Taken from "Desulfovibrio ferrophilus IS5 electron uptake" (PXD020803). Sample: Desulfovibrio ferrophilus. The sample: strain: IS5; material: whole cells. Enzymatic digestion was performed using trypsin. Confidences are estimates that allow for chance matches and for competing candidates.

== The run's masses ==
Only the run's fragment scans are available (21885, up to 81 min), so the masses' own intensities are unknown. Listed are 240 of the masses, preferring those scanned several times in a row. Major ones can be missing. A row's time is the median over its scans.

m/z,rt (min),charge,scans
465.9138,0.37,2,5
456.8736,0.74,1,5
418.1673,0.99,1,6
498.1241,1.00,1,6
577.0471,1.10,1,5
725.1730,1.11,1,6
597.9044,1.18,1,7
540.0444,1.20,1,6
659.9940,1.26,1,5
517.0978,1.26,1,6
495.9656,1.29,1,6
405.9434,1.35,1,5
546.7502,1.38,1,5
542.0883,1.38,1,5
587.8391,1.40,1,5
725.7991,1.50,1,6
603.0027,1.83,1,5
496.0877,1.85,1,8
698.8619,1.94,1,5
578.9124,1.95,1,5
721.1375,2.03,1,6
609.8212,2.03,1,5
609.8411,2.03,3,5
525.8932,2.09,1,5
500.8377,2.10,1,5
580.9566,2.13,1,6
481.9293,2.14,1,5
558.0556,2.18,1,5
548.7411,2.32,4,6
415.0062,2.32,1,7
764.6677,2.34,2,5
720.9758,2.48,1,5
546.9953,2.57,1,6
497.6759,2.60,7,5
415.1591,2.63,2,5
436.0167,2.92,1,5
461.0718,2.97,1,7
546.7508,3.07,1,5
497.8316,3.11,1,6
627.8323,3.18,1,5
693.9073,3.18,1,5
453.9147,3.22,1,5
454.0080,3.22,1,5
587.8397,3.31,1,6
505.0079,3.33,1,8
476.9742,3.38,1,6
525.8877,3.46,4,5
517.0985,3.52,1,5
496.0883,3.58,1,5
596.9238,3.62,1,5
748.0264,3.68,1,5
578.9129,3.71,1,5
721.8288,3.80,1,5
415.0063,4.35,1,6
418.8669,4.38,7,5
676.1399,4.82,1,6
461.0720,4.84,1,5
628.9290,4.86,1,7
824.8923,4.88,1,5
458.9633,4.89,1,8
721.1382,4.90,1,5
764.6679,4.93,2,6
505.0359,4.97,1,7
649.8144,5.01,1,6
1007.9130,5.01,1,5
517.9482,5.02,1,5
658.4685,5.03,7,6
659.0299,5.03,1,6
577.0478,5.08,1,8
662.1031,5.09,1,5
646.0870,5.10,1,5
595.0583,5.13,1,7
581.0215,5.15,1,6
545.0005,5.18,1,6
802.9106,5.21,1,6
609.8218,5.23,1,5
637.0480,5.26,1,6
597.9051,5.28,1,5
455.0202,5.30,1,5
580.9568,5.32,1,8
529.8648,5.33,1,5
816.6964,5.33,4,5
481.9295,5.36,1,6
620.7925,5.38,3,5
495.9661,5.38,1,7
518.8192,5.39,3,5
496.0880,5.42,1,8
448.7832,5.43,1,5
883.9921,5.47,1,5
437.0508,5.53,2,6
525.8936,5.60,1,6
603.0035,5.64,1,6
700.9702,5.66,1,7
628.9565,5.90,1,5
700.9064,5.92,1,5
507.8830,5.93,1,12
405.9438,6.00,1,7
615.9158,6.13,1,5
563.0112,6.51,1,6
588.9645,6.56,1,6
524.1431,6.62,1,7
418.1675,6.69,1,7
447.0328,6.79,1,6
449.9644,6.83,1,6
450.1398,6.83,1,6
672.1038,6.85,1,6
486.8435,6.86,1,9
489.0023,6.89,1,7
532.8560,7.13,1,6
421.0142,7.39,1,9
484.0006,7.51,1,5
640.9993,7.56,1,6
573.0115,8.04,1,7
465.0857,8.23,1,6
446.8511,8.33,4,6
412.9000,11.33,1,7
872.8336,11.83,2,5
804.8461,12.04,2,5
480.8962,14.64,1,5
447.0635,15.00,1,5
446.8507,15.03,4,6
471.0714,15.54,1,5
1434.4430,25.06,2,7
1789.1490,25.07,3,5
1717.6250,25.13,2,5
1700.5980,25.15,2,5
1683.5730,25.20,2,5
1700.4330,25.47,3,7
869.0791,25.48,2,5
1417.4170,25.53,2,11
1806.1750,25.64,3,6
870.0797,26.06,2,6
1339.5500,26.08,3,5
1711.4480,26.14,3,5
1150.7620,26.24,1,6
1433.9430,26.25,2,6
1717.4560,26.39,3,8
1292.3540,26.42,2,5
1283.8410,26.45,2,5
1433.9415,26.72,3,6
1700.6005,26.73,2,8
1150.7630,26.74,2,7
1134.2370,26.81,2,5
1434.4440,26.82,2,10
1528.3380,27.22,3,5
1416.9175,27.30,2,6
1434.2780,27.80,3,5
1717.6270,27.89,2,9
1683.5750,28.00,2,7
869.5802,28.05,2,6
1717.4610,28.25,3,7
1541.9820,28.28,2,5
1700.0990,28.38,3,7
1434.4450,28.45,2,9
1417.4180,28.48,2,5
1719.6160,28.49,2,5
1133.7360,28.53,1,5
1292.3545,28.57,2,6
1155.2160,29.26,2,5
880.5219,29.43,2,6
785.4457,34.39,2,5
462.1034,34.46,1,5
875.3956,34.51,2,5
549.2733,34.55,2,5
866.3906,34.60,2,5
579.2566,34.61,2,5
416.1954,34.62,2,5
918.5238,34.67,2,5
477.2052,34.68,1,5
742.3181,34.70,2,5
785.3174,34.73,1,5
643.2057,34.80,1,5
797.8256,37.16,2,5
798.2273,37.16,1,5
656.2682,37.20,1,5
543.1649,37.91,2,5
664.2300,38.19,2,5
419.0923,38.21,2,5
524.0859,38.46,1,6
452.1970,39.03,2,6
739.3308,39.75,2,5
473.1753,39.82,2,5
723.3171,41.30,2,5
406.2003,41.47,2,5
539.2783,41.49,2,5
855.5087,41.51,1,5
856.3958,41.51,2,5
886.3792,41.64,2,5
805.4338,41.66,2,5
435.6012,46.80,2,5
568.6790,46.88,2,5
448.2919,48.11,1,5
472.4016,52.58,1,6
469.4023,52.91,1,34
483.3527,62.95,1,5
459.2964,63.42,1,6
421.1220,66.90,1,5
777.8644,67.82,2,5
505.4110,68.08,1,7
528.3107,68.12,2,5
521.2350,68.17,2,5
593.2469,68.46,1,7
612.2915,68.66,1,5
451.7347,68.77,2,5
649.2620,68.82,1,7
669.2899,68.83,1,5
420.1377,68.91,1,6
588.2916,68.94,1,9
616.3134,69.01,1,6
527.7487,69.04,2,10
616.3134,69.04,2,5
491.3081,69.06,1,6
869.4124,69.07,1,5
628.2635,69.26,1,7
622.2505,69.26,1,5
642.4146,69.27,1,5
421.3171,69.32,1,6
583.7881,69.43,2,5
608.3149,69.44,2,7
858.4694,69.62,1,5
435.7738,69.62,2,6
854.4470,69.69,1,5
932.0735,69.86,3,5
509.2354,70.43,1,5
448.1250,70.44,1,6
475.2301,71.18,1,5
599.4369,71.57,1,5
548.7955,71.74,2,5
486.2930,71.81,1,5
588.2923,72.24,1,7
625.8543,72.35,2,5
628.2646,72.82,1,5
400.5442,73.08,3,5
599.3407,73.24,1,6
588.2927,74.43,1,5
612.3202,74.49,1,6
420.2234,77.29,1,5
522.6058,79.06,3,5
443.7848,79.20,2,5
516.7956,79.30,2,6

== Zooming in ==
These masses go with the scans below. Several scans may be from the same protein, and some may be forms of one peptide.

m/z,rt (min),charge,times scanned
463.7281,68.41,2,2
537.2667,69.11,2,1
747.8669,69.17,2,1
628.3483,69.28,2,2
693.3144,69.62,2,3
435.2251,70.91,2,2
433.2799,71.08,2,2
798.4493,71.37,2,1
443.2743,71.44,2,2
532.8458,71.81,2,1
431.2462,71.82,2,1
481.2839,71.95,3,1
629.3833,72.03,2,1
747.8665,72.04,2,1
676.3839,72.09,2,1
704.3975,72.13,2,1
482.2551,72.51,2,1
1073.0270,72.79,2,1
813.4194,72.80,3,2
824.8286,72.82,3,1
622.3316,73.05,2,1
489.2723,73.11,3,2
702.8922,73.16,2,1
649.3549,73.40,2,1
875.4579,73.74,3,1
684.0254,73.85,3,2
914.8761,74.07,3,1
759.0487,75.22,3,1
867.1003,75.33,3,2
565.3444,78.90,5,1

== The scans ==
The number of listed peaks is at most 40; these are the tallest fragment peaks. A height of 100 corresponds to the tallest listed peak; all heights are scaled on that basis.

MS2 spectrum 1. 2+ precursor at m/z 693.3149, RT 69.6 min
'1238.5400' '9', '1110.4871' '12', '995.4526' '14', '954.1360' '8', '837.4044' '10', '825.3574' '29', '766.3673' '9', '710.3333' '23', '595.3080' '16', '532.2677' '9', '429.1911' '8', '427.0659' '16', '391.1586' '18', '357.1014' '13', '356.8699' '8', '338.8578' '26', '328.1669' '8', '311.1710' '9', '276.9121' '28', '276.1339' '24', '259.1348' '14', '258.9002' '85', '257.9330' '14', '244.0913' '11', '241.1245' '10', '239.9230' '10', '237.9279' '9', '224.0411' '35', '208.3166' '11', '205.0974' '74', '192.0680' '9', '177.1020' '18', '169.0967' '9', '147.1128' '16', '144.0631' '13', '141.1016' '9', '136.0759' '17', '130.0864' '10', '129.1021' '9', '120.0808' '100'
Potential peptides: {"FGADGLDN[Deamidated]GDYIK": "99%"}
From: ABC transporter substrate binding protein (DFE_1639, A0A2Z6AYW4)
Identified fragments: [(120.0808, "imm F"), (129.1021, "y(1)-H2O"), (130.0864, "y(1)-NH3"), (136.0759, "imm Y"), (147.1128, "y(1)"), (177.1020, "a(2)"), (205.0974, "b(2)"), (244.0913, "internal-GAD"), (276.1339, "b(3)"), (391.1586, "b(4)"), (595.3080, "y(5)"), (710.3333, "y(6)"), (825.3574, "y(7)"), (995.4526, "y(9)"), (1110.4871, "y(10)"), (1238.5400, "y(12)")]

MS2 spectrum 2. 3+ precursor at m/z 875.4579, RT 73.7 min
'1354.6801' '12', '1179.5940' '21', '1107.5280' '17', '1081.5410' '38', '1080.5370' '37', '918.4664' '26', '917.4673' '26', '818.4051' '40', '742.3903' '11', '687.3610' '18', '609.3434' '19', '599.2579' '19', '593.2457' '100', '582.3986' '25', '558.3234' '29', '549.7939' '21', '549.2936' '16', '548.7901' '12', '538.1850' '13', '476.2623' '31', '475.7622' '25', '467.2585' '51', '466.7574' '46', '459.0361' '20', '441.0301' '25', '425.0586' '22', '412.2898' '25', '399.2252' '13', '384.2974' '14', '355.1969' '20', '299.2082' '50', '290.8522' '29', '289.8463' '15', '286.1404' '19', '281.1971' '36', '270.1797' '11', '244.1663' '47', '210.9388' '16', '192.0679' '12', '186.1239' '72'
Potential peptides: {"GKIIGIDLGTTNSC[+71.0371]VYVMEGKEPK at M+1": "90%"}
From: Chaperone protein DnaK (dnaK, A0A2Z6AVA5)
Identified fragments: [(186.1239, "b(2)"), (244.1663, "y(2)"), (281.1971, "b(3)-H2O"), (286.1404, "internal-GID"), (299.2082, "b(3)"), (355.1969, "y(3)-H2O"), (384.2974, "a(4)"), (399.2252, "internal-IGID"), (412.2898, "b(4)"), (558.3234, "y(5)"), (582.3986, "b(6)"), (687.3610, "y(6)"), (818.4051, "y(7)"), (917.4673, "y(8)"), (918.4664, "y(8) iso1"), (1080.5370, "y(9)"), (1081.5410, "y(9) iso1"), (1179.5940, "y(10)")]

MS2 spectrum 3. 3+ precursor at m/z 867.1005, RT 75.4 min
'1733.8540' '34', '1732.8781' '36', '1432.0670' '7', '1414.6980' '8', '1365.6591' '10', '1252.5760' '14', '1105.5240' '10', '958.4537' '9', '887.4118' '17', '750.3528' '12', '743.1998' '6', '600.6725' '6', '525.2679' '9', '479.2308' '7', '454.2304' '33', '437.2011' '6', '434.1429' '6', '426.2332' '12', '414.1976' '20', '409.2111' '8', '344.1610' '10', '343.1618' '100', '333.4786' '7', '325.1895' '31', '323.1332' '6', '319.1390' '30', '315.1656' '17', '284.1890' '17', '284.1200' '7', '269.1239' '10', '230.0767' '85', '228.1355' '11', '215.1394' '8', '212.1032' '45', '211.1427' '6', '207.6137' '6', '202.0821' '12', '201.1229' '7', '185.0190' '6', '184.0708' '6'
Potential peptides: {"NDIAPNLEPGNVLFFAHGFNIHY": "99%"}
From: Ketol-acid reductoisomerase (NADP(+)) (ilvC, A0A2Z6AW47)
Identified fragments: [(202.0821, "a(2)"), (212.1032, "internal-PN"), (228.1355, "internal-NL"), (230.0767, "b(2)"), (269.1239, "internal-PGN"), (315.1656, "a(3)"), (319.1390, "y(2)"), (343.1618, "b(3)"), (414.1976, "b(4)"), (454.2304, "internal-PNLE"), (750.3528, "y(6)"), (887.4118, "y(7)"), (958.4537, "y(8)"), (1105.5240, "y(9)"), (1252.5760, "y(10)"), (1365.6591, "y(11)"), (1732.8781, "y(15)")]

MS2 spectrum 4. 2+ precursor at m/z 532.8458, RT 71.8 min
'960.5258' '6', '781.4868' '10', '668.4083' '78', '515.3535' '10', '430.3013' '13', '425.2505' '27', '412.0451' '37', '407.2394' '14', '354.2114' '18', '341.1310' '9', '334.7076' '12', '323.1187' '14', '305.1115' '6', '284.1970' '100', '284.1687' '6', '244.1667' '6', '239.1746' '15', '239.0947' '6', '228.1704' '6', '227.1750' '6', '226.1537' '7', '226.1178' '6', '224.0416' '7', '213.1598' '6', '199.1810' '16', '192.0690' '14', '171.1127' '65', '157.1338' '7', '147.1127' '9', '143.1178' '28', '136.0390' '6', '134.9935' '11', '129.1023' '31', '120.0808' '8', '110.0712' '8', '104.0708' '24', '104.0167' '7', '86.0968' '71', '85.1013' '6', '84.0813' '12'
Potential peptides: {"AVLIPGAKAPK": "99%"}
From: Alanine dehydrogenase (DFE_2699, A0A2Z6B1S4)
Identified fragments: [(84.0813, "imm K-NH3"), (86.0968, "imm L/I"), (129.1023, "y(1)-H2O"), (143.1178, "a(2)"), (147.1127, "y(1)"), (171.1127, "b(2)"), (199.1810, "internal-LI-CO"), (213.1598, "internal-VL"), (226.1178, "internal-PGA"), (226.1537, "y(2)-H2O"), (227.1750, "internal-LI"), (244.1667, "y(2)"), (284.1970, "b(3)"), (334.7076, "y(7)++"), (354.2114, "internal-PGAK"), (425.2505, "internal-PGAKA"), (668.4083, "y(7)"), (781.4868, "y(8)")]

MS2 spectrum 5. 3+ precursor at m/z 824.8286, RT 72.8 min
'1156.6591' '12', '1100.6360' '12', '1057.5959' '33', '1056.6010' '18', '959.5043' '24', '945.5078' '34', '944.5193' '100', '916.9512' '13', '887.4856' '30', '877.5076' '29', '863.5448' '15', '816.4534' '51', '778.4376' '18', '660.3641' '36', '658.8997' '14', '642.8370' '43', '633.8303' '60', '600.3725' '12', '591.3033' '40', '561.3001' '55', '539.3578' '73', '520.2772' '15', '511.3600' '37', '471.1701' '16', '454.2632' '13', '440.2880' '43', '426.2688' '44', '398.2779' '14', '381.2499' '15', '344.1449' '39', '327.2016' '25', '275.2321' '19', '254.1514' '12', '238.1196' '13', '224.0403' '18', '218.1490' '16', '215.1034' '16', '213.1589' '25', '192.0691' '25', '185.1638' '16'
Potential peptides: {"VLLGGVPGVAPASVVVLGAGVVGTNAAK": "90%"}
From: Alanine dehydrogenase (DFE_2699, A0A2Z6B1S4)
Identified fragments: [(185.1638, "a(2)"), (213.1589, "b(2)"), (218.1490, "y(2)"), (254.1514, "internal-GVP"), (327.2016, "internal-LGGV"), (440.2880, "b(5)"), (454.2632, "internal-PASVV"), (511.3600, "a(6)"), (539.3578, "b(6)"), (561.3001, "y(6)"), (660.3641, "y(7)"), (816.4534, "y(9)"), (863.5448, "b(10)"), (887.4856, "y(10)"), (944.5193, "y(11)"), (1057.5959, "y(12)"), (1100.6360, "b(13)-H2O"), (1156.6591, "y(13)")]

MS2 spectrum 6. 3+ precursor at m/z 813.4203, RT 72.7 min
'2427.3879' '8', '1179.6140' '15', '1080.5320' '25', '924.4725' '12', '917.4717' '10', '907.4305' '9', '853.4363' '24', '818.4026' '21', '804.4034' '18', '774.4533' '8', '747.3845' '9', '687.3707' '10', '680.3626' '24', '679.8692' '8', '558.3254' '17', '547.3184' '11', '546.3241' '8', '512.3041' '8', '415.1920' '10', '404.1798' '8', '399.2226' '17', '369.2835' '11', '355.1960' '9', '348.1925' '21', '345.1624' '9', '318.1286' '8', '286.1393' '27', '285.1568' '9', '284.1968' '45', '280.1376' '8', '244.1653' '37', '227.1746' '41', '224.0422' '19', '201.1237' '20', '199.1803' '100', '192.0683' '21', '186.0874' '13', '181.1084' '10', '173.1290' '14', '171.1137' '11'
Potential peptides: {"IIGIDLGTTNSC[+71.0371]VYVMEGKEPK": "90%"}
From: Chaperone protein DnaK (dnaK, A0A2Z6AVA5)
Identified fragments: [(171.1137, "internal-IG"), (199.1803, "a(2)"), (227.1746, "b(2)"), (244.1653, "y(2)"), (284.1968, "b(3)"), (286.1393, "internal-GID"), (355.1960, "y(3)-H2O"), (399.2226, "internal-IGID"), (404.1798, "internal-TTNS"), (512.3041, "b(5)"), (558.3254, "y(5)"), (687.3707, "y(6)"), (818.4026, "y(7)"), (907.4305, "y(16)++"), (917.4717, "y(8)"), (1080.5320, "y(9)"), (1179.6140, "y(10)")]

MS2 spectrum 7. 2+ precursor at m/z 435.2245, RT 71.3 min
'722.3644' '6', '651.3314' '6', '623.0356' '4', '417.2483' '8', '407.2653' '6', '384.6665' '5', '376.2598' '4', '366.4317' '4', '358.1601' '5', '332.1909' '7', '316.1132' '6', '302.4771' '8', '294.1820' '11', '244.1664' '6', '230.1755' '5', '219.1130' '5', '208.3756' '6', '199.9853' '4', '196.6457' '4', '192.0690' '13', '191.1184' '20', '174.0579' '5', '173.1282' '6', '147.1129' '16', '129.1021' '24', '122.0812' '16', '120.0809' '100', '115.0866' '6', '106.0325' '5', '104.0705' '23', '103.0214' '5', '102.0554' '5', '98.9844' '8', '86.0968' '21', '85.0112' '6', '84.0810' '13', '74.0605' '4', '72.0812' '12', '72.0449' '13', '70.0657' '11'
Potential peptides: {"FAEDLFK": "95%"}
From: Serine--tRNA ligase (serS, A0A2Z6B1L3)
Identified fragments: [(84.0810, "imm K-NH3"), (86.0968, "imm L/I"), (102.0554, "imm E"), (120.0809, "imm F"), (129.1021, "y(1)-H2O"), (147.1129, "y(1)"), (191.1184, "a(2)"), (219.1130, "b(2)"), (294.1820, "y(2)"), (316.1132, "internal-AED"), (358.1601, "internal-EDL"), (407.2653, "y(3)"), (651.3314, "y(5)"), (722.3644, "y(6)")]

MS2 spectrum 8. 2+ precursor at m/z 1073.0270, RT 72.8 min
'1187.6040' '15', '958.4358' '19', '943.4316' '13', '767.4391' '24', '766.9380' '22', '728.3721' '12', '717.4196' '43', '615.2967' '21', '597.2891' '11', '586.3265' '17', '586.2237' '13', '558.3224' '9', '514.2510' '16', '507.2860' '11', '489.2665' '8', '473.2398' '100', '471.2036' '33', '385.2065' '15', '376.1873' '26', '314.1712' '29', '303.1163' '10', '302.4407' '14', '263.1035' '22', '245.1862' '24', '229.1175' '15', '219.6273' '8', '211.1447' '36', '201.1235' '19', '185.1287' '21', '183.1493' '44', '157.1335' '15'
Potential peptides: {"ALEAETLDDPAC[+71.0371]QPIFDLL": "90%"}
From: Elongation factor Tu (tuf, A0A2Z6AV83)
Identified fragments: [(157.1335, "a(2)"), (185.1287, "b(2)"), (245.1862, "y(2)"), (314.1712, "b(3)"), (376.1873, "internal-IFD"), (385.2065, "b(4)"), (471.2036, "internal-PAC[+71.0371]Q"), (473.2398, "internal-PIFD"), (489.2665, "y(4)-H2O"), (507.2860, "y(4)"), (514.2510, "b(5)"), (586.3265, "internal-PIFDL"), (597.2891, "b(6)-H2O"), (615.2967, "b(6)"), (717.4196, "y(6)"), (958.4358, "b(9)"), (1187.6040, "y(10)")]

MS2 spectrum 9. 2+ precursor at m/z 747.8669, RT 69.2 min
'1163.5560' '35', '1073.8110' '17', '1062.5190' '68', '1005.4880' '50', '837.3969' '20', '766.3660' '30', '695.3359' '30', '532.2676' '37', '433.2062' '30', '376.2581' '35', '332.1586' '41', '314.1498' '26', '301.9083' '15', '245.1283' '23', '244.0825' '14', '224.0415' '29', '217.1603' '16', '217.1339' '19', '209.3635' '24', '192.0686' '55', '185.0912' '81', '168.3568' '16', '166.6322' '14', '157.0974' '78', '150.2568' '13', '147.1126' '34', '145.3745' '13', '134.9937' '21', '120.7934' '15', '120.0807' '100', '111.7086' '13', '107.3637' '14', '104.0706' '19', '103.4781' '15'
Potential peptides: {"SPFTGPAAAYGDNVK": "99%"}
From: ABC transporter substrate binding protein (DFE_1639, A0A2Z6AYW4)
Identified fragments: [(120.0807, "imm F"), (147.1126, "y(1)"), (157.0974, "a(2)"), (185.0912, "b(2)"), (217.1339, "internal-PF-CO"), (245.1283, "internal-PF"), (314.1498, "b(3)-H2O"), (332.1586, "b(3)"), (433.2062, "b(4)"), (532.2676, "y(5)"), (695.3359, "y(6)"), (766.3660, "y(7)"), (837.3969, "y(8)"), (1005.4880, "y(10)"), (1062.5190, "y(11)"), (1163.5560, "y(12)")]

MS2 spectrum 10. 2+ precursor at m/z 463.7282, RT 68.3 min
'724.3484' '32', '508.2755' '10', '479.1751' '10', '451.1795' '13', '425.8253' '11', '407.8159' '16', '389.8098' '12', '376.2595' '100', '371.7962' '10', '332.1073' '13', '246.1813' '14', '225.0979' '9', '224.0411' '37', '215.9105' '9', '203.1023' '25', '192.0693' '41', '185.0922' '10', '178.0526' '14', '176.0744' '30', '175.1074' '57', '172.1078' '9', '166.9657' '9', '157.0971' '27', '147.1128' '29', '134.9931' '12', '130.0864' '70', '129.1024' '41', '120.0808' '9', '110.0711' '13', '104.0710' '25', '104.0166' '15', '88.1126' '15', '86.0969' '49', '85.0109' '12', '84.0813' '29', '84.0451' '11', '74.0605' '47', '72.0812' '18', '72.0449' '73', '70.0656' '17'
Potential peptides: {"TTSEDFVK": "98%"}
From: ABC transporter glutamine-binding protein glnH (glnH, A0A2Z6AW57)
Identified fragments: [(72.0812, "imm V"), (74.0605, "a(1)"), (84.0451, "imm E-H2O"), (84.0813, "imm K-NH3"), (120.0808, "imm F"), (129.1024, "y(1)-H2O"), (130.0864, "y(1)-NH3"), (147.1128, "y(1)"), (175.1074, "a(2)"), (185.0922, "b(2)-H2O"), (203.1023, "b(2)"), (246.1813, "y(2)"), (332.1073, "internal-SED"), (479.1751, "internal-SEDF"), (508.2755, "y(4)"), (724.3484, "y(6)")]

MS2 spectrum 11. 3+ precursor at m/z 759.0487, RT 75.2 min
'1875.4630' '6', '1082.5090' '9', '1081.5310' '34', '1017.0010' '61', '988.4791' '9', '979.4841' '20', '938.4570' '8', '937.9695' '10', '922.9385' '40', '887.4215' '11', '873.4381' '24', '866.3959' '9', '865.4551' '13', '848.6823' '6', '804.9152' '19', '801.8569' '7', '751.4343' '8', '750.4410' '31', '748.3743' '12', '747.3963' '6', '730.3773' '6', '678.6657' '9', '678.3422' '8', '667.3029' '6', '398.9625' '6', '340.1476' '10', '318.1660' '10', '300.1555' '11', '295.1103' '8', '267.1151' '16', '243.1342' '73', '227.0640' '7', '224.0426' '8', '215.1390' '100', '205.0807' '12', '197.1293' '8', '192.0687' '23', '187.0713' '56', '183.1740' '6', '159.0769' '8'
Potential peptides: {"IEGTEHLVMREDDILAIIEG plus a sodium ion in place of a proton (+21.982 Da), site not determined": "90%"}
From: Co-chaperonin GroES (groES, A0A2Z6B311)
Identified fragments: [(159.0769, "internal-GT"), (187.0713, "y(2)-H2O"), (205.0807, "y(2)"), (215.1390, "a(2)"), (243.1342, "b(2)"), (300.1555, "b(3)"), (318.1660, "y(3)"), (667.3029, "b(6)"), (748.3743, "y(13)++"), (804.9152, "y(14)++"), (865.4551, "y(8)"), (873.4381, "y(15)++"), (887.4215, "b(15)++"), (922.9385, "b(16)++"), (937.9695, "y(16)++"), (979.4841, "b(17)++"), (988.4791, "y(17)++"), (1017.0010, "y(18)++"), (1081.5310, "y(19)++")]

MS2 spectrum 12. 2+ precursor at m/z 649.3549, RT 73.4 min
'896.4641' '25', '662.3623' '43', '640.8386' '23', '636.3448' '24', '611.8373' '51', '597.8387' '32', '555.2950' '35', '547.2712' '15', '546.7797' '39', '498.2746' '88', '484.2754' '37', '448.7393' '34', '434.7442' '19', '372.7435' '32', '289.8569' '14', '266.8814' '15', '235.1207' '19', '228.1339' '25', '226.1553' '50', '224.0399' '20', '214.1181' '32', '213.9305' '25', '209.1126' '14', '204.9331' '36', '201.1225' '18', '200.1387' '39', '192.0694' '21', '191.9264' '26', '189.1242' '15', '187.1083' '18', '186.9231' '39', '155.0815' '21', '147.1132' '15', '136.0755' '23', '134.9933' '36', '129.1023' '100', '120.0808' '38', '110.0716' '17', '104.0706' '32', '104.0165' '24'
Potential peptides: {"FERTKPHVNIG": "98%"}
From: Elongation factor Tu (tuf, A0A2Z6AV83)
Identified fragments: [(110.0716, "imm H"), (120.0808, "imm F"), (189.1242, "y(2)"), (448.7393, "b(7)++"), (498.2746, "b(8)++"), (546.7797, "b(9)-NH3++"), (555.2950, "b(9)++"), (611.8373, "b(10)++"), (636.3448, "y(6)"), (640.8386, "precursor-NH3++"), (662.3623, "b(5)"), (896.4641, "b(7)")]

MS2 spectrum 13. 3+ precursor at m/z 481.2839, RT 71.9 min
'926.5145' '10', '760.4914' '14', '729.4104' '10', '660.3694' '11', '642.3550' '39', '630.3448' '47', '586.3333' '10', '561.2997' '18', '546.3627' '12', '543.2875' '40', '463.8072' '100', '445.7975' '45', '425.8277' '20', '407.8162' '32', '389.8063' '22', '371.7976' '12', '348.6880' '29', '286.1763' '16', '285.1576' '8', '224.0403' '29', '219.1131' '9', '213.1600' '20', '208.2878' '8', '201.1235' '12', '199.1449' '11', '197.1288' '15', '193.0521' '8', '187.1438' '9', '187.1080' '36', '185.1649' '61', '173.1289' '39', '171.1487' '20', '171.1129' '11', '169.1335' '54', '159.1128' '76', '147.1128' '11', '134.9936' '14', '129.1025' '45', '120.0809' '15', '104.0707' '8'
Potential peptides: {"SVVVLGAGVVGTNAAK": "85%"}
From: Alanine dehydrogenase (DFE_2699, A0A2Z6B1S4)
Identified fragments: [(129.1025, "y(1)-H2O"), (147.1128, "y(1)"), (159.1128, "a(2)"), (187.1080, "b(2)"), (201.1235, "y(2)-NH3"), (285.1576, "internal-GAGV"), (286.1763, "b(3)"), (543.2875, "y(6)-H2O"), (561.2997, "y(6)"), (642.3550, "y(7)-H2O"), (660.3694, "y(7)"), (926.5145, "y(11)-H2O")]

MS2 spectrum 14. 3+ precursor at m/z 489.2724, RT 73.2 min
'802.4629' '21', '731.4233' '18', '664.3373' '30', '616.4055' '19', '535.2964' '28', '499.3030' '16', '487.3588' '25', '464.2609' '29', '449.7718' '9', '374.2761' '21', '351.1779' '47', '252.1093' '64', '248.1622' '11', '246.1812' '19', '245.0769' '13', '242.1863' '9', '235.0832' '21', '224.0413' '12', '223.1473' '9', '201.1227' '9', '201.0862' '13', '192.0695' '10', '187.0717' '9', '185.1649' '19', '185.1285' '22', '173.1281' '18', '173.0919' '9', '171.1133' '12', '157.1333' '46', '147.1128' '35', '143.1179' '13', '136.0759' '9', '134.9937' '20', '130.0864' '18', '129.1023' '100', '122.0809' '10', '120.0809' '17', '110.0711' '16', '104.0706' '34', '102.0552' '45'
Potential peptides: {"NHVIAEADEIKVK": "99%"}
From: Probable periplasmic serine endoprotease DegP-like (DFE_0725, A0A2Z6AW53)
Identified fragments: [(102.0552, "imm E"), (110.0711, "imm H"), (129.1023, "y(1)-H2O"), (130.0864, "y(1)-NH3"), (147.1128, "y(1)"), (157.1333, "internal-IA-CO"), (173.0919, "internal-AE-CO"), (185.1285, "internal-IA"), (187.0717, "internal-AD"), (201.0862, "internal-AE"), (235.0832, "b(2)-NH3"), (242.1863, "internal-IK"), (245.0769, "internal-DE"), (246.1812, "y(2)"), (252.1093, "b(2)"), (351.1779, "b(3)"), (374.2761, "y(3)"), (464.2609, "b(4)"), (487.3588, "y(4)"), (535.2964, "b(5)"), (616.4055, "y(5)"), (664.3373, "b(6)"), (731.4233, "y(6)"), (802.4629, "y(7)")]

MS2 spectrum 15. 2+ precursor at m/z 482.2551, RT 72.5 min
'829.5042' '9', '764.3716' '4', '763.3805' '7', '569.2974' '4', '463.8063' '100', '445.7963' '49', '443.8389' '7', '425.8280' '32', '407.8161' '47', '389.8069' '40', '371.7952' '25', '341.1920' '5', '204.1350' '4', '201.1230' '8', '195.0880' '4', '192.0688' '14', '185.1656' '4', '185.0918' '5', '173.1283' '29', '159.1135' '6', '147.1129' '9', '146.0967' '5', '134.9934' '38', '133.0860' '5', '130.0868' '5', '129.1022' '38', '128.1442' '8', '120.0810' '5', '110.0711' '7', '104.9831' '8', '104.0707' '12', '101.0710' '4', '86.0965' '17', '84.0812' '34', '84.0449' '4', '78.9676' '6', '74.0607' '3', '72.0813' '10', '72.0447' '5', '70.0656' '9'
Potential peptides: {"TVGHIDHGK": "80%"}
From: Elongation factor Tu (tuf, A0A2Z6AV83), if the peptide is right
Identified fragments: [(72.0813, "imm V"), (74.0607, "a(1)"), (84.0812, "imm K-NH3"), (86.0965, "imm L/I"), (110.0711, "imm H"), (129.1022, "y(1)-H2O"), (130.0868, "y(1)-NH3"), (147.1129, "y(1)"), (173.1283, "a(2)"), (201.1230, "b(2)"), (204.1350, "y(2)"), (341.1920, "y(3)"), (569.2974, "y(5)"), (763.3805, "y(7)")]

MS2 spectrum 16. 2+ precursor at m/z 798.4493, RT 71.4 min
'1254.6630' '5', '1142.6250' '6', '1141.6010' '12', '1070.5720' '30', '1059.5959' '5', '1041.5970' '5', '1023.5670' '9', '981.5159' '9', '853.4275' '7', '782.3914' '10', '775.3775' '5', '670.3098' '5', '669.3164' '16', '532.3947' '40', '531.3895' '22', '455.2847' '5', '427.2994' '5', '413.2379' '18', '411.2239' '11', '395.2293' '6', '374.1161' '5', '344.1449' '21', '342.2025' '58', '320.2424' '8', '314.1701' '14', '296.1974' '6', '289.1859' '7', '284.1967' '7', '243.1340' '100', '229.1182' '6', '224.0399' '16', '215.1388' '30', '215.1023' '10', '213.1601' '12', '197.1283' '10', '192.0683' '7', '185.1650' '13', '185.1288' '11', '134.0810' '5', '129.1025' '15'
Potential peptides: {"LEVIAPVVDEEIKAA": "90%"}
From: Polyribonucleotide nucleotidyltransferase (pnp, A0A2Z6AXE3)
Identified fragments: [(185.1288, "internal-IA"), (185.1650, "internal-VI-CO"), (197.1283, "internal-PV"), (213.1601, "internal-VI"), (215.1023, "internal-VD"), (215.1388, "a(2)"), (229.1182, "internal-EV"), (243.1340, "b(2)"), (284.1967, "internal-VIA"), (289.1859, "y(3)"), (296.1974, "internal-PVV"), (314.1701, "internal-VVD"), (342.2025, "b(3)"), (344.1449, "internal-VDE"), (374.1161, "internal-DEE"), (411.2239, "internal-PVVD"), (413.2379, "internal-EVIA"), (455.2847, "b(4)"), (775.3775, "y(7)"), (1070.5720, "y(10)"), (1141.6010, "y(11)")]

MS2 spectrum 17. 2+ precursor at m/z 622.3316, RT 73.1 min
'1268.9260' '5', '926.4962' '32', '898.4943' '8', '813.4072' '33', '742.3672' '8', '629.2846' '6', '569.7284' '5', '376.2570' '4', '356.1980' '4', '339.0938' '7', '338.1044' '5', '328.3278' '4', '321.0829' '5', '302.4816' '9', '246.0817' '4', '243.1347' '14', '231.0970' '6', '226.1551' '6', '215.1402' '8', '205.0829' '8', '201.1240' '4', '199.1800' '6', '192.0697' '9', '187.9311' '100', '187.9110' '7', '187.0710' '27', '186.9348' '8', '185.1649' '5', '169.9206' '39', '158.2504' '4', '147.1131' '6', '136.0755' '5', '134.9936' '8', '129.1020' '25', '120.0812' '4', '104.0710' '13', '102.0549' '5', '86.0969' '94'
Potential peptides: {"REDDILAIIEG": "99%"}
From: Co-chaperonin GroES (groES, A0A2Z6B311)
Identified fragments: [(86.0969, "imm L/I"), (102.0549, "imm E"), (187.0710, "y(2)-H2O"), (205.0829, "y(2)"), (629.2846, "b(5)"), (742.3672, "b(6)"), (813.4072, "b(7)"), (898.4943, "a(8)"), (926.4962, "b(8)")]

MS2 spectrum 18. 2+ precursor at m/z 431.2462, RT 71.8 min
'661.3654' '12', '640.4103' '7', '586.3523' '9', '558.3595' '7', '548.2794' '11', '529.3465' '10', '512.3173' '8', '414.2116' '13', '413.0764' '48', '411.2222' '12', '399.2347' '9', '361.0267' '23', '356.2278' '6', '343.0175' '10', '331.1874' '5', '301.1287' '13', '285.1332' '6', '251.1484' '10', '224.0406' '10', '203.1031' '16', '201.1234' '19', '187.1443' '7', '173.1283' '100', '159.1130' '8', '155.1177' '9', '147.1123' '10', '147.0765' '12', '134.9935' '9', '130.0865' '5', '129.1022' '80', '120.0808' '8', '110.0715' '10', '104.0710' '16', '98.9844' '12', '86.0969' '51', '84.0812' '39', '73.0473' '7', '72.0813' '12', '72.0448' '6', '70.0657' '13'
Potential peptides: {"SIIHYTK": "60%"}
From: ABC-type Co2+ transport system, periplasmic component (DFE_1536, A0A2Z6AYC2), if the peptide is right
Identified fragments: [(84.0812, "imm K-NH3"), (86.0969, "imm L/I"), (110.0715, "imm H"), (129.1022, "y(1)-H2O"), (130.0865, "y(1)-NH3"), (147.1123, "y(1)"), (173.1283, "a(2)"), (201.1234, "b(2)"), (331.1874, "y(5)++"), (411.2222, "y(3)"), (414.2116, "internal-IHY"), (548.2794, "y(4)"), (661.3654, "y(5)")]

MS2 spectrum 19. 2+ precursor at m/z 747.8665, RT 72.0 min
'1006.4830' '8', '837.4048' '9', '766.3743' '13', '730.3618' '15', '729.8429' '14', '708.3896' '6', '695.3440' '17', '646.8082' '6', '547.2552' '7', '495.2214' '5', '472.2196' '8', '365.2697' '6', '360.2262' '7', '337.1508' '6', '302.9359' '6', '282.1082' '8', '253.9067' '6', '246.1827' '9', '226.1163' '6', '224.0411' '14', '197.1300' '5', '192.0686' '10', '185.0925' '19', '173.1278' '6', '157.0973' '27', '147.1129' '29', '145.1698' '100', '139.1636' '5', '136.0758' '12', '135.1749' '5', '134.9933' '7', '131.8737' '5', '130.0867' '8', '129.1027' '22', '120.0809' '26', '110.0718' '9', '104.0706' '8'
The same precursor as scan 9, but 3 min later. Shared peaks include scan 9's b(2), y(1), y(6), y(7) and y(8).
Potential peptides: {"SPFTGPAAAYGDNVK": "99%"}
From: ABC transporter substrate binding protein (DFE_1639, A0A2Z6AYW4)
Identified fragments: [(120.0809, "imm F"), (129.1027, "y(1)-H2O"), (130.0867, "y(1)-NH3"), (136.0758, "imm Y"), (147.1129, "y(1)"), (157.0973, "a(2)"), (185.0925, "b(2)"), (246.1827, "y(2)"), (360.2262, "y(3)"), (472.2196, "b(5)-H2O"), (646.8082, "y(13)-H2O++"), (695.3440, "y(6)"), (766.3743, "y(7)"), (837.4048, "y(8)")]

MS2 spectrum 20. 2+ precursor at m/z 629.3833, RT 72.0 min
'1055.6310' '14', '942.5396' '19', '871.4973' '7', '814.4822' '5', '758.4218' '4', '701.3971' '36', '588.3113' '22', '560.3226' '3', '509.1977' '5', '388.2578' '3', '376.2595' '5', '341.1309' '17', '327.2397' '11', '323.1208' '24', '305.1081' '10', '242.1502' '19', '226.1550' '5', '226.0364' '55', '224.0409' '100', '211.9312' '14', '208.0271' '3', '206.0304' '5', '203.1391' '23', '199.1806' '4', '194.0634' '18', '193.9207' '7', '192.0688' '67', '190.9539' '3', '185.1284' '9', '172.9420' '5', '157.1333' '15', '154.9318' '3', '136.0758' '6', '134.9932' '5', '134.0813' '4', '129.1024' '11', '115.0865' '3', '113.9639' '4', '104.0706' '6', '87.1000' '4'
Potential peptides: {"ALGLPKAYGALIA": "99%"}
From: Probable periplasmic serine endoprotease DegP-like (DFE_0725, A0A2Z6AW53)
Identified fragments: [(136.0758, "imm Y"), (157.1333, "a(2)"), (185.1284, "b(2)"), (203.1391, "y(2)"), (242.1502, "b(3)"), (814.4822, "b(8)"), (871.4973, "b(9)"), (942.5396, "b(10)"), (1055.6310, "b(11)")]

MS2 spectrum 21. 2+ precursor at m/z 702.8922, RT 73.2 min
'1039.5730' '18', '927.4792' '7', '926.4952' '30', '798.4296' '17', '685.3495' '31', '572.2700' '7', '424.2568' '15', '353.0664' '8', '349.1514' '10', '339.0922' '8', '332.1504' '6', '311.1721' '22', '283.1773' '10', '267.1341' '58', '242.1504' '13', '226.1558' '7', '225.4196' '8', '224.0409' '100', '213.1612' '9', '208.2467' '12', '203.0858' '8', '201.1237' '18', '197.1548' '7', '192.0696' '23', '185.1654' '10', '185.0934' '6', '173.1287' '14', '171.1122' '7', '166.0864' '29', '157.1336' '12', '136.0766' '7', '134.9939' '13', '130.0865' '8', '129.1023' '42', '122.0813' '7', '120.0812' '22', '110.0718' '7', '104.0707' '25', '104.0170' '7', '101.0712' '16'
Potential peptides: {"KQDAELIQLVTF": "99%"}
From: Chemotaxis protein CheW (cheW, A0A2Z6AWN6)
Identified fragments: [(101.0712, "imm Q"), (120.0812, "imm F"), (166.0864, "y(1)"), (267.1341, "y(2)"), (572.2700, "b(5)"), (685.3495, "b(6)"), (798.4296, "b(7)"), (926.4952, "b(8)"), (1039.5730, "b(9)")]

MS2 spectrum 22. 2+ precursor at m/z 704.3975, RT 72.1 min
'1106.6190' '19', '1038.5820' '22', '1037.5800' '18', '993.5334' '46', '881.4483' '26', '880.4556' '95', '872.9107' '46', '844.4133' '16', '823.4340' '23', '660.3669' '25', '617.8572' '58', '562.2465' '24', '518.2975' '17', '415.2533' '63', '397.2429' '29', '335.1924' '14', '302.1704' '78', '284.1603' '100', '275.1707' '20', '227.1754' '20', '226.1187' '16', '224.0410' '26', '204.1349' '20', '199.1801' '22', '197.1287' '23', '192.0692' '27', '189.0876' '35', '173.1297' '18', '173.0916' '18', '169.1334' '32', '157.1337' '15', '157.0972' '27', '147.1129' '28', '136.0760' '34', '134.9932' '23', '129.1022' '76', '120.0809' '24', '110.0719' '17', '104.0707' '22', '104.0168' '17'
Potential peptides: {"STILLGYAAKDAGK": "99%"}
From: Family 3 extracellular solute-binding protein (DFE_3198, A0A2Z6B313)
Identified fragments: [(129.1022, "y(1)-H2O"), (136.0760, "imm Y"), (147.1129, "y(1)"), (189.0876, "b(2)"), (199.1801, "internal-IL-CO"), (204.1349, "y(2)"), (227.1754, "internal-IL"), (275.1707, "y(3)"), (284.1603, "b(3)-H2O"), (302.1704, "b(3)"), (397.2429, "b(4)-H2O"), (415.2533, "b(4)"), (518.2975, "y(5)"), (660.3669, "y(7)"), (823.4340, "y(8)"), (880.4556, "y(9)"), (993.5334, "y(10)"), (1106.6190, "y(11)")]

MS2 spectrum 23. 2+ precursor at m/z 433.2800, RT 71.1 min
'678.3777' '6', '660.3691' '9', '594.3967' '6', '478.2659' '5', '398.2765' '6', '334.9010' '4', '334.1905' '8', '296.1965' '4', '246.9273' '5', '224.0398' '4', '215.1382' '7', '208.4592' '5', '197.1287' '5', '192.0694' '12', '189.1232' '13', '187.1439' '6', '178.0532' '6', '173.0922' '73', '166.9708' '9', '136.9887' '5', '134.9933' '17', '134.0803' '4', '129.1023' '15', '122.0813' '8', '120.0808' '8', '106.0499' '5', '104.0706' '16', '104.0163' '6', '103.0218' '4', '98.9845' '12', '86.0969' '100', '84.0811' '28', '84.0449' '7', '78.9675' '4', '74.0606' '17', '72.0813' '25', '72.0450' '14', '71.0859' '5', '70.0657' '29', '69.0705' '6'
Potential peptides: {"KLGVPVVPG": "60%"}
From: pyruvate carboxylase (DFE_1095, A0A2Z6AX61), if the peptide is right
Identified fragments: [(70.0657, "imm P"), (72.0813, "imm V"), (84.0811, "imm K-NH3"), (86.0969, "imm L/I"), (173.0922, "y(2)"), (197.1287, "internal-VP"), (296.1965, "internal-VPV"), (398.2765, "b(4)"), (594.3967, "b(6)")]

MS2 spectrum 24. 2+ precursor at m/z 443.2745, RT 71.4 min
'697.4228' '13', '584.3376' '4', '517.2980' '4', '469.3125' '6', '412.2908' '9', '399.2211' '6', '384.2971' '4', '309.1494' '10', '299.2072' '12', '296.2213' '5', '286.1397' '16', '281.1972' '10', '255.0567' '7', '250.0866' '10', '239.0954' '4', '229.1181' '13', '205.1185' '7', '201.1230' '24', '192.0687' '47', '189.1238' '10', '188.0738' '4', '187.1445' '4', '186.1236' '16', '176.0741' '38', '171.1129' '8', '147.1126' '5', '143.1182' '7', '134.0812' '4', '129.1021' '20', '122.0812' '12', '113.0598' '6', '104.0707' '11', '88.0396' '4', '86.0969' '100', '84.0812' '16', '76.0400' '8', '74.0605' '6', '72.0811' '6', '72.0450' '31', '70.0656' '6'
Potential peptides: {"GKIIGIDLG": "99%"}
From: Chaperone protein DnaK (dnaK, A0A2Z6AVA5)
Identified fragments: [(76.0400, "y(1)"), (84.0812, "imm K-NH3"), (86.0969, "imm L/I"), (88.0396, "imm D"), (171.1129, "y(2)-H2O"), (186.1236, "b(2)"), (189.1238, "y(2)"), (281.1972, "b(3)-H2O"), (286.1397, "y(3)-H2O"), (299.2072, "b(3)"), (384.2971, "a(4)"), (399.2211, "y(4)-H2O"), (412.2908, "b(4)"), (469.3125, "b(5)"), (697.4228, "b(7)")]

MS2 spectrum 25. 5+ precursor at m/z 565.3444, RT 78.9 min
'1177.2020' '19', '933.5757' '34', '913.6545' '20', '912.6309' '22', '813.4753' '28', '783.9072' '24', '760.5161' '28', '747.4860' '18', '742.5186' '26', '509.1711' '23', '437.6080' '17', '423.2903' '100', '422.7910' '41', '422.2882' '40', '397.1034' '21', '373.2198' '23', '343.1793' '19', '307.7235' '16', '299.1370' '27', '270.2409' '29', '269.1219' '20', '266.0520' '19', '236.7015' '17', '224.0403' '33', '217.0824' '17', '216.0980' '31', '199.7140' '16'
Potential peptides: {"SAGATGWVVKPFKPEQLLAVVKKVLR at M+1": "50%"}
From: Response regulator receiver protein (DFE_0771, A0A2Z6AW69), if the peptide is right
Identified fragments: [(216.0980, "b(3)"), (269.1219, "b(4)-H2O"), (742.5186, "y(6)"), (912.6309, "y(8)")]

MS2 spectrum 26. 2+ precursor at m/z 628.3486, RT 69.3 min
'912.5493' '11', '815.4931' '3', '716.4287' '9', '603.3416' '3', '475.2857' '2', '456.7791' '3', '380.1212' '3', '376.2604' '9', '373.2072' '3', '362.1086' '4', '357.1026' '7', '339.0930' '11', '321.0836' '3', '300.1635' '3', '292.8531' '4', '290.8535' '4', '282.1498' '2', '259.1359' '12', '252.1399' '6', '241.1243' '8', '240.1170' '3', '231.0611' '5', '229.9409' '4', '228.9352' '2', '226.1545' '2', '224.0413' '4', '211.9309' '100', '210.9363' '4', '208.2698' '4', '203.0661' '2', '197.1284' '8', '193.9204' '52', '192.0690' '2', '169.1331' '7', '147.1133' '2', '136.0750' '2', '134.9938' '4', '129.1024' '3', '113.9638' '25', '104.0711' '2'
Potential peptides: {"DDIPVIQGSALK": "90%"}
From: Elongation factor Tu (tuf, A0A2Z6AV83)
Identified fragments: [(129.1024, "y(1)-H2O"), (147.1133, "y(1)"), (203.0661, "a(2)"), (231.0611, "b(2)"), (456.7791, "y(9)++"), (475.2857, "y(5)"), (603.3416, "y(6)"), (716.4287, "y(7)"), (815.4931, "y(8)"), (912.5493, "y(9)")]

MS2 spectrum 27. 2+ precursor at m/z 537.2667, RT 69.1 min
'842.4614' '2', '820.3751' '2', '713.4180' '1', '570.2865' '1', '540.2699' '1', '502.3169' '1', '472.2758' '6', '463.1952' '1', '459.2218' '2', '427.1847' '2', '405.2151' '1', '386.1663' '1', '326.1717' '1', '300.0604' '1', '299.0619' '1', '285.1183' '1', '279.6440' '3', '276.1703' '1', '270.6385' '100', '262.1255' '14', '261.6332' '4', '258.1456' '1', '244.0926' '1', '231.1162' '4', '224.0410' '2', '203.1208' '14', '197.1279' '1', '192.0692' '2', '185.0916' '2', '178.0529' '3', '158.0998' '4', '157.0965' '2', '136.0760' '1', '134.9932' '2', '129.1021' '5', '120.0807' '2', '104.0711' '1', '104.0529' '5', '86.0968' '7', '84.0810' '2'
Potential peptides: {"VGPSYALTHE": "75%"}
From: Family 5 extracellular solute-binding protein (DFE_2411, A0A2Z6B0T5), if the peptide is right
Identified fragments: [(86.0968, "imm L/I"), (129.1021, "a(2)"), (136.0760, "imm Y"), (157.0965, "b(2)"), (285.1183, "y(2)"), (386.1663, "y(3)"), (459.2218, "y(8)++"), (570.2865, "y(5)"), (820.3751, "y(7)")]

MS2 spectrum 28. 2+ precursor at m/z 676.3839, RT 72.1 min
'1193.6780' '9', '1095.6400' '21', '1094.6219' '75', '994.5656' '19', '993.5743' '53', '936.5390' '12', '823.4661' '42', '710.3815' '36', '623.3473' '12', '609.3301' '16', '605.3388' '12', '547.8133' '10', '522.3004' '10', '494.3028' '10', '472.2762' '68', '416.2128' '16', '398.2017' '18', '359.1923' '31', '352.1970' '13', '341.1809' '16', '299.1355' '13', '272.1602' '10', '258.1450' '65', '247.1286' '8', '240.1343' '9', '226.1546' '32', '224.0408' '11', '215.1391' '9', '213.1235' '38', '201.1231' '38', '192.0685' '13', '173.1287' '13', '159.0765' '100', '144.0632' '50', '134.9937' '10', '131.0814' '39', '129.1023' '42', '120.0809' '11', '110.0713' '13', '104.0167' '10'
Potential peptides: {"SAVTGIITHPKDI": "99%"}
From: 3-isopropylmalate dehydratase large subunit (leuC, A0A2Z6AYN1)
Identified fragments: [(110.0713, "imm H"), (131.0814, "a(2)"), (159.0765, "b(2)"), (173.1287, "internal-VT-CO"), (201.1231, "internal-VT"), (215.1391, "internal-IT"), (226.1546, "internal-PK"), (240.1343, "b(3)-H2O"), (247.1286, "y(2)"), (258.1450, "b(3)"), (272.1602, "internal-AVT"), (341.1809, "b(4)-H2O"), (352.1970, "internal-ITH"), (359.1923, "b(4)"), (398.2017, "b(5)-H2O"), (416.2128, "b(5)"), (472.2762, "y(4)"), (547.8133, "y(10)++"), (609.3301, "y(5)"), (710.3815, "y(6)"), (823.4661, "y(7)"), (993.5743, "y(9)"), (1094.6219, "y(10)"), (1193.6780, "y(11)")]

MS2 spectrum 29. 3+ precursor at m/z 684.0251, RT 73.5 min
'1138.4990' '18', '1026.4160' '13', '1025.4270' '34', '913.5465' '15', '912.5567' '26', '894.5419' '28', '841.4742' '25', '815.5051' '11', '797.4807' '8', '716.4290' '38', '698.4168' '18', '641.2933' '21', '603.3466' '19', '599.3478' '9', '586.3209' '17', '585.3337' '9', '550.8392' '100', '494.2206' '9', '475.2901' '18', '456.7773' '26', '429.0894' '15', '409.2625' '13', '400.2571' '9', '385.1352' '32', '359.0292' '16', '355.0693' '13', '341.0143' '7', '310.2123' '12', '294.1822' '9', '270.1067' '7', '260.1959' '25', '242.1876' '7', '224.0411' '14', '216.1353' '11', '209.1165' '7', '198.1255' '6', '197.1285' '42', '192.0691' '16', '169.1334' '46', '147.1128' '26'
Compared with scan 26, the neutral mass is about 794.37 Da heavier. The peaks in common include that scan's y(1), y(5), y(6), y(7), y(8), y(9) and y(9)++. Moved by the same mass: scan 26's b(2) to 1025.4270 (b(9) here).
Potential peptides: {"SKYDFPGDDIPVIQGSALK": "99%"}
From: Elongation factor Tu (tuf, A0A2Z6AV83)
Identified fragments: [(147.1128, "y(1)"), (169.1334, "internal-PV-CO"), (197.1285, "internal-PV"), (198.1255, "b(2)-H2O"), (216.1353, "b(2)"), (242.1876, "y(2)-H2O"), (260.1959, "y(2)"), (270.1067, "internal-PGD"), (310.2123, "internal-IPV"), (385.1352, "internal-PGDD"), (400.2571, "y(4)-H2O"), (456.7773, "y(9)++"), (475.2901, "y(5)"), (494.2206, "b(4)"), (585.3337, "y(6)-H2O"), (586.3209, "y(6)-NH3"), (603.3466, "y(6)"), (641.2933, "b(5)"), (698.4168, "y(7)-H2O"), (716.4290, "y(7)"), (797.4807, "y(8)-H2O"), (815.5051, "y(8)"), (894.5419, "y(9)-H2O"), (912.5567, "y(9)"), (1025.4270, "b(9)"), (1138.4990, "b(10)")]

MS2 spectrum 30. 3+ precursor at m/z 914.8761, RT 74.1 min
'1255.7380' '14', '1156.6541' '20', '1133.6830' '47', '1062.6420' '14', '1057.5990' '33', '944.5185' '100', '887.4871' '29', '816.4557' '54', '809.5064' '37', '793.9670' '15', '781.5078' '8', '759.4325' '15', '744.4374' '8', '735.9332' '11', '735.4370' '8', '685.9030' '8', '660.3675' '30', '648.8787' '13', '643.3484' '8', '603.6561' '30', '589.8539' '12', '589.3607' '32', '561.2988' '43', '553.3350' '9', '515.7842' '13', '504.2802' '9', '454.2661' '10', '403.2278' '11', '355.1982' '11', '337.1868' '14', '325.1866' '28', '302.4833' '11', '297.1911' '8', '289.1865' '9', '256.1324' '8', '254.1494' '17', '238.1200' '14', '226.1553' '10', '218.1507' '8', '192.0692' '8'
Against scan 5, the neutral mass is about 270.14 Da heavier. Shared peaks include that scan's y(2), y(6), y(7), y(9), y(10), y(11), y(12) and y(13). Shifted by that mass: that scan's b(6) to 809.5064 (b(9) here), b(10) to 1133.6830 (b(13) here).
Potential peptides: {"GRGVLLGGVPGVAPASVVVLGAGVVGTNAAK": "99%"}
From: Alanine dehydrogenase (DFE_2699, A0A2Z6B1S4)
Identified fragments: [(218.1507, "y(2)"), (254.1494, "internal-GVP"), (289.1865, "y(3)"), (325.1866, "internal-PGVA"), (355.1982, "internal-PASV"), (403.2278, "y(4)"), (454.2661, "internal-PASVV"), (504.2802, "y(5)"), (553.3350, "internal-PASVVV"), (561.2988, "y(6)"), (643.3484, "y(7)-NH3"), (660.3675, "y(7)"), (685.9030, "b(16)-H2O++"), (735.4370, "b(17)-H2O++"), (735.9332, "b(17)-NH3++"), (744.4374, "b(17)++"), (759.4325, "y(8)"), (781.5078, "a(9)"), (793.9670, "b(18)++"), (809.5064, "b(9)"), (816.4557, "y(9)"), (887.4871, "y(10)"), (944.5185, "y(11)"), (1057.5990, "y(12)"), (1062.6420, "b(12)"), (1133.6830, "b(13)"), (1156.6541, "y(13)"), (1255.7380, "y(14)")]

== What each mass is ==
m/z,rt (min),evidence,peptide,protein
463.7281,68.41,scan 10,TTSEDFVK,glnH
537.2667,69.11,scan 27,VGPSYALTHE (uncertain),"Family 5 extracellular solute-binding protein (A0A2Z6B0T5), if the peptide is right"
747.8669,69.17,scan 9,SPFTGPAAAYGDNVK,ABC transporter substrate binding protein (A0A2Z6AYW4)
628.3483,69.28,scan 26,DDIPVIQGSALK,tuf
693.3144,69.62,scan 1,FGADGLDN[Deamidated]GDYIK,ABC transporter substrate binding protein (A0A2Z6AYW4)
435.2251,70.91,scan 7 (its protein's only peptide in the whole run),FAEDLFK,serS (rests on one peptide)
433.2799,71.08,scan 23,KLGVPVVPG (uncertain),"pyruvate carboxylase (A0A2Z6AX61), if the peptide is right"
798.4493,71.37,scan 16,LEVIAPVVDEEIKAA,pnp
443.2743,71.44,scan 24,GKIIGIDLG,dnaK
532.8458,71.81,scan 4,AVLIPGAKAPK,Alanine dehydrogenase (A0A2Z6B1S4)
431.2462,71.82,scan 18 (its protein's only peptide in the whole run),SIIHYTK (uncertain),"ABC-type Co2+ transport system, periplasmic component (A0A2Z6AYC2), if the peptide is right (rests on one peptide)"
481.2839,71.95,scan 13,SVVVLGAGVVGTNAAK,Alanine dehydrogenase (A0A2Z6B1S4)
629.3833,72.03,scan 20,ALGLPKAYGALIA,Probable periplasmic serine endoprotease DegP-like (A0A2Z6AW53)
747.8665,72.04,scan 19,SPFTGPAAAYGDNVK,ABC transporter substrate binding protein (A0A2Z6AYW4)
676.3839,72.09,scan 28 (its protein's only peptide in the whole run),SAVTGIITHPKDI,leuC (rests on one peptide)
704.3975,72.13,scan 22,STILLGYAAKDAGK,Family 3 extracellular solute-binding protein (A0A2Z6B313)
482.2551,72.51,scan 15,TVGHIDHGK (uncertain),"tuf, if the peptide is right"
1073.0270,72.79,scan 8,ALEAETLDDPAC[+71.0371]QPIFDLL,tuf
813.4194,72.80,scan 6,IIGIDLGTTNSC[+71.0371]VYVMEGKEPK,dnaK
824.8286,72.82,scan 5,VLLGGVPGVAPASVVVLGAGVVGTNAAK,Alanine dehydrogenase (A0A2Z6B1S4)
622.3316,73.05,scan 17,REDDILAIIEG,groES
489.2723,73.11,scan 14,NHVIAEADEIKVK,Probable periplasmic serine endoprotease DegP-like (A0A2Z6AW53)
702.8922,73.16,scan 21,KQDAELIQLVTF,cheW
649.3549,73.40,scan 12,FERTKPHVNIG,tuf
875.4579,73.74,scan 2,GKIIGIDLGTTNSC[+71.0371]VYVMEGKEPK at M+1,dnaK
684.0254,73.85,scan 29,SKYDFPGDDIPVIQGSALK,tuf
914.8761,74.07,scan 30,GRGVLLGGVPGVAPASVVVLGAGVVGTNAAK,Alanine dehydrogenase (A0A2Z6B1S4)
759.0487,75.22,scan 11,IEGTEHLVMREDDILAIIEG + a sodium ion in place of a proton (+21.982 Da) (site open),groES
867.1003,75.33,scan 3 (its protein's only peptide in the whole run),NDIAPNLEPGNVLFFAHGFNIHY,ilvC (rests on one peptide)
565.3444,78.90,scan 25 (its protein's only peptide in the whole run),SAGATGWVVKPFKPEQLLAVVKKVLR at M+1 (uncertain),"Response regulator receiver protein (A0A2Z6AW69), if the peptide is right (rests on one peptide)"

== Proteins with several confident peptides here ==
- Scans 1, 9 and 19: 2 peptides of ABC transporter substrate binding protein (DFE_1639, A0A2Z6AYW4). These scans cover residues 33-47 and 253-265 of its 382 residues.
- Scans 2, 6 and 24: 3 peptides of Chaperone protein DnaK (dnaK, A0A2Z6AVA5). These scans cover residues 2-25 of its 638 residues.
- Scans 4, 5, 13 and 30: 4 peptides of Alanine dehydrogenase (DFE_2699, A0A2Z6B1S4). These scans cover residues 153-183 and 236-246 of its 367 residues.
- Scans 8, 12, 26 and 29: 4 peptides of Elongation factor Tu (tuf, A0A2Z6AV83). These scans cover residues 6-16 and 159-196 of its 397 residues. Scan 15 may belong here too.
- Scans 11 and 17: 2 peptides of Co-chaperonin GroES (groES, A0A2Z6B311). These scans cover residues 77-96 of its 96 residues.
- Scans 14 and 20: 2 peptides of Probable periplasmic serine endoprotease DegP-like (DFE_0725, A0A2Z6AW53). These scans cover residues 110-122 and 282-294 of its 475 residues.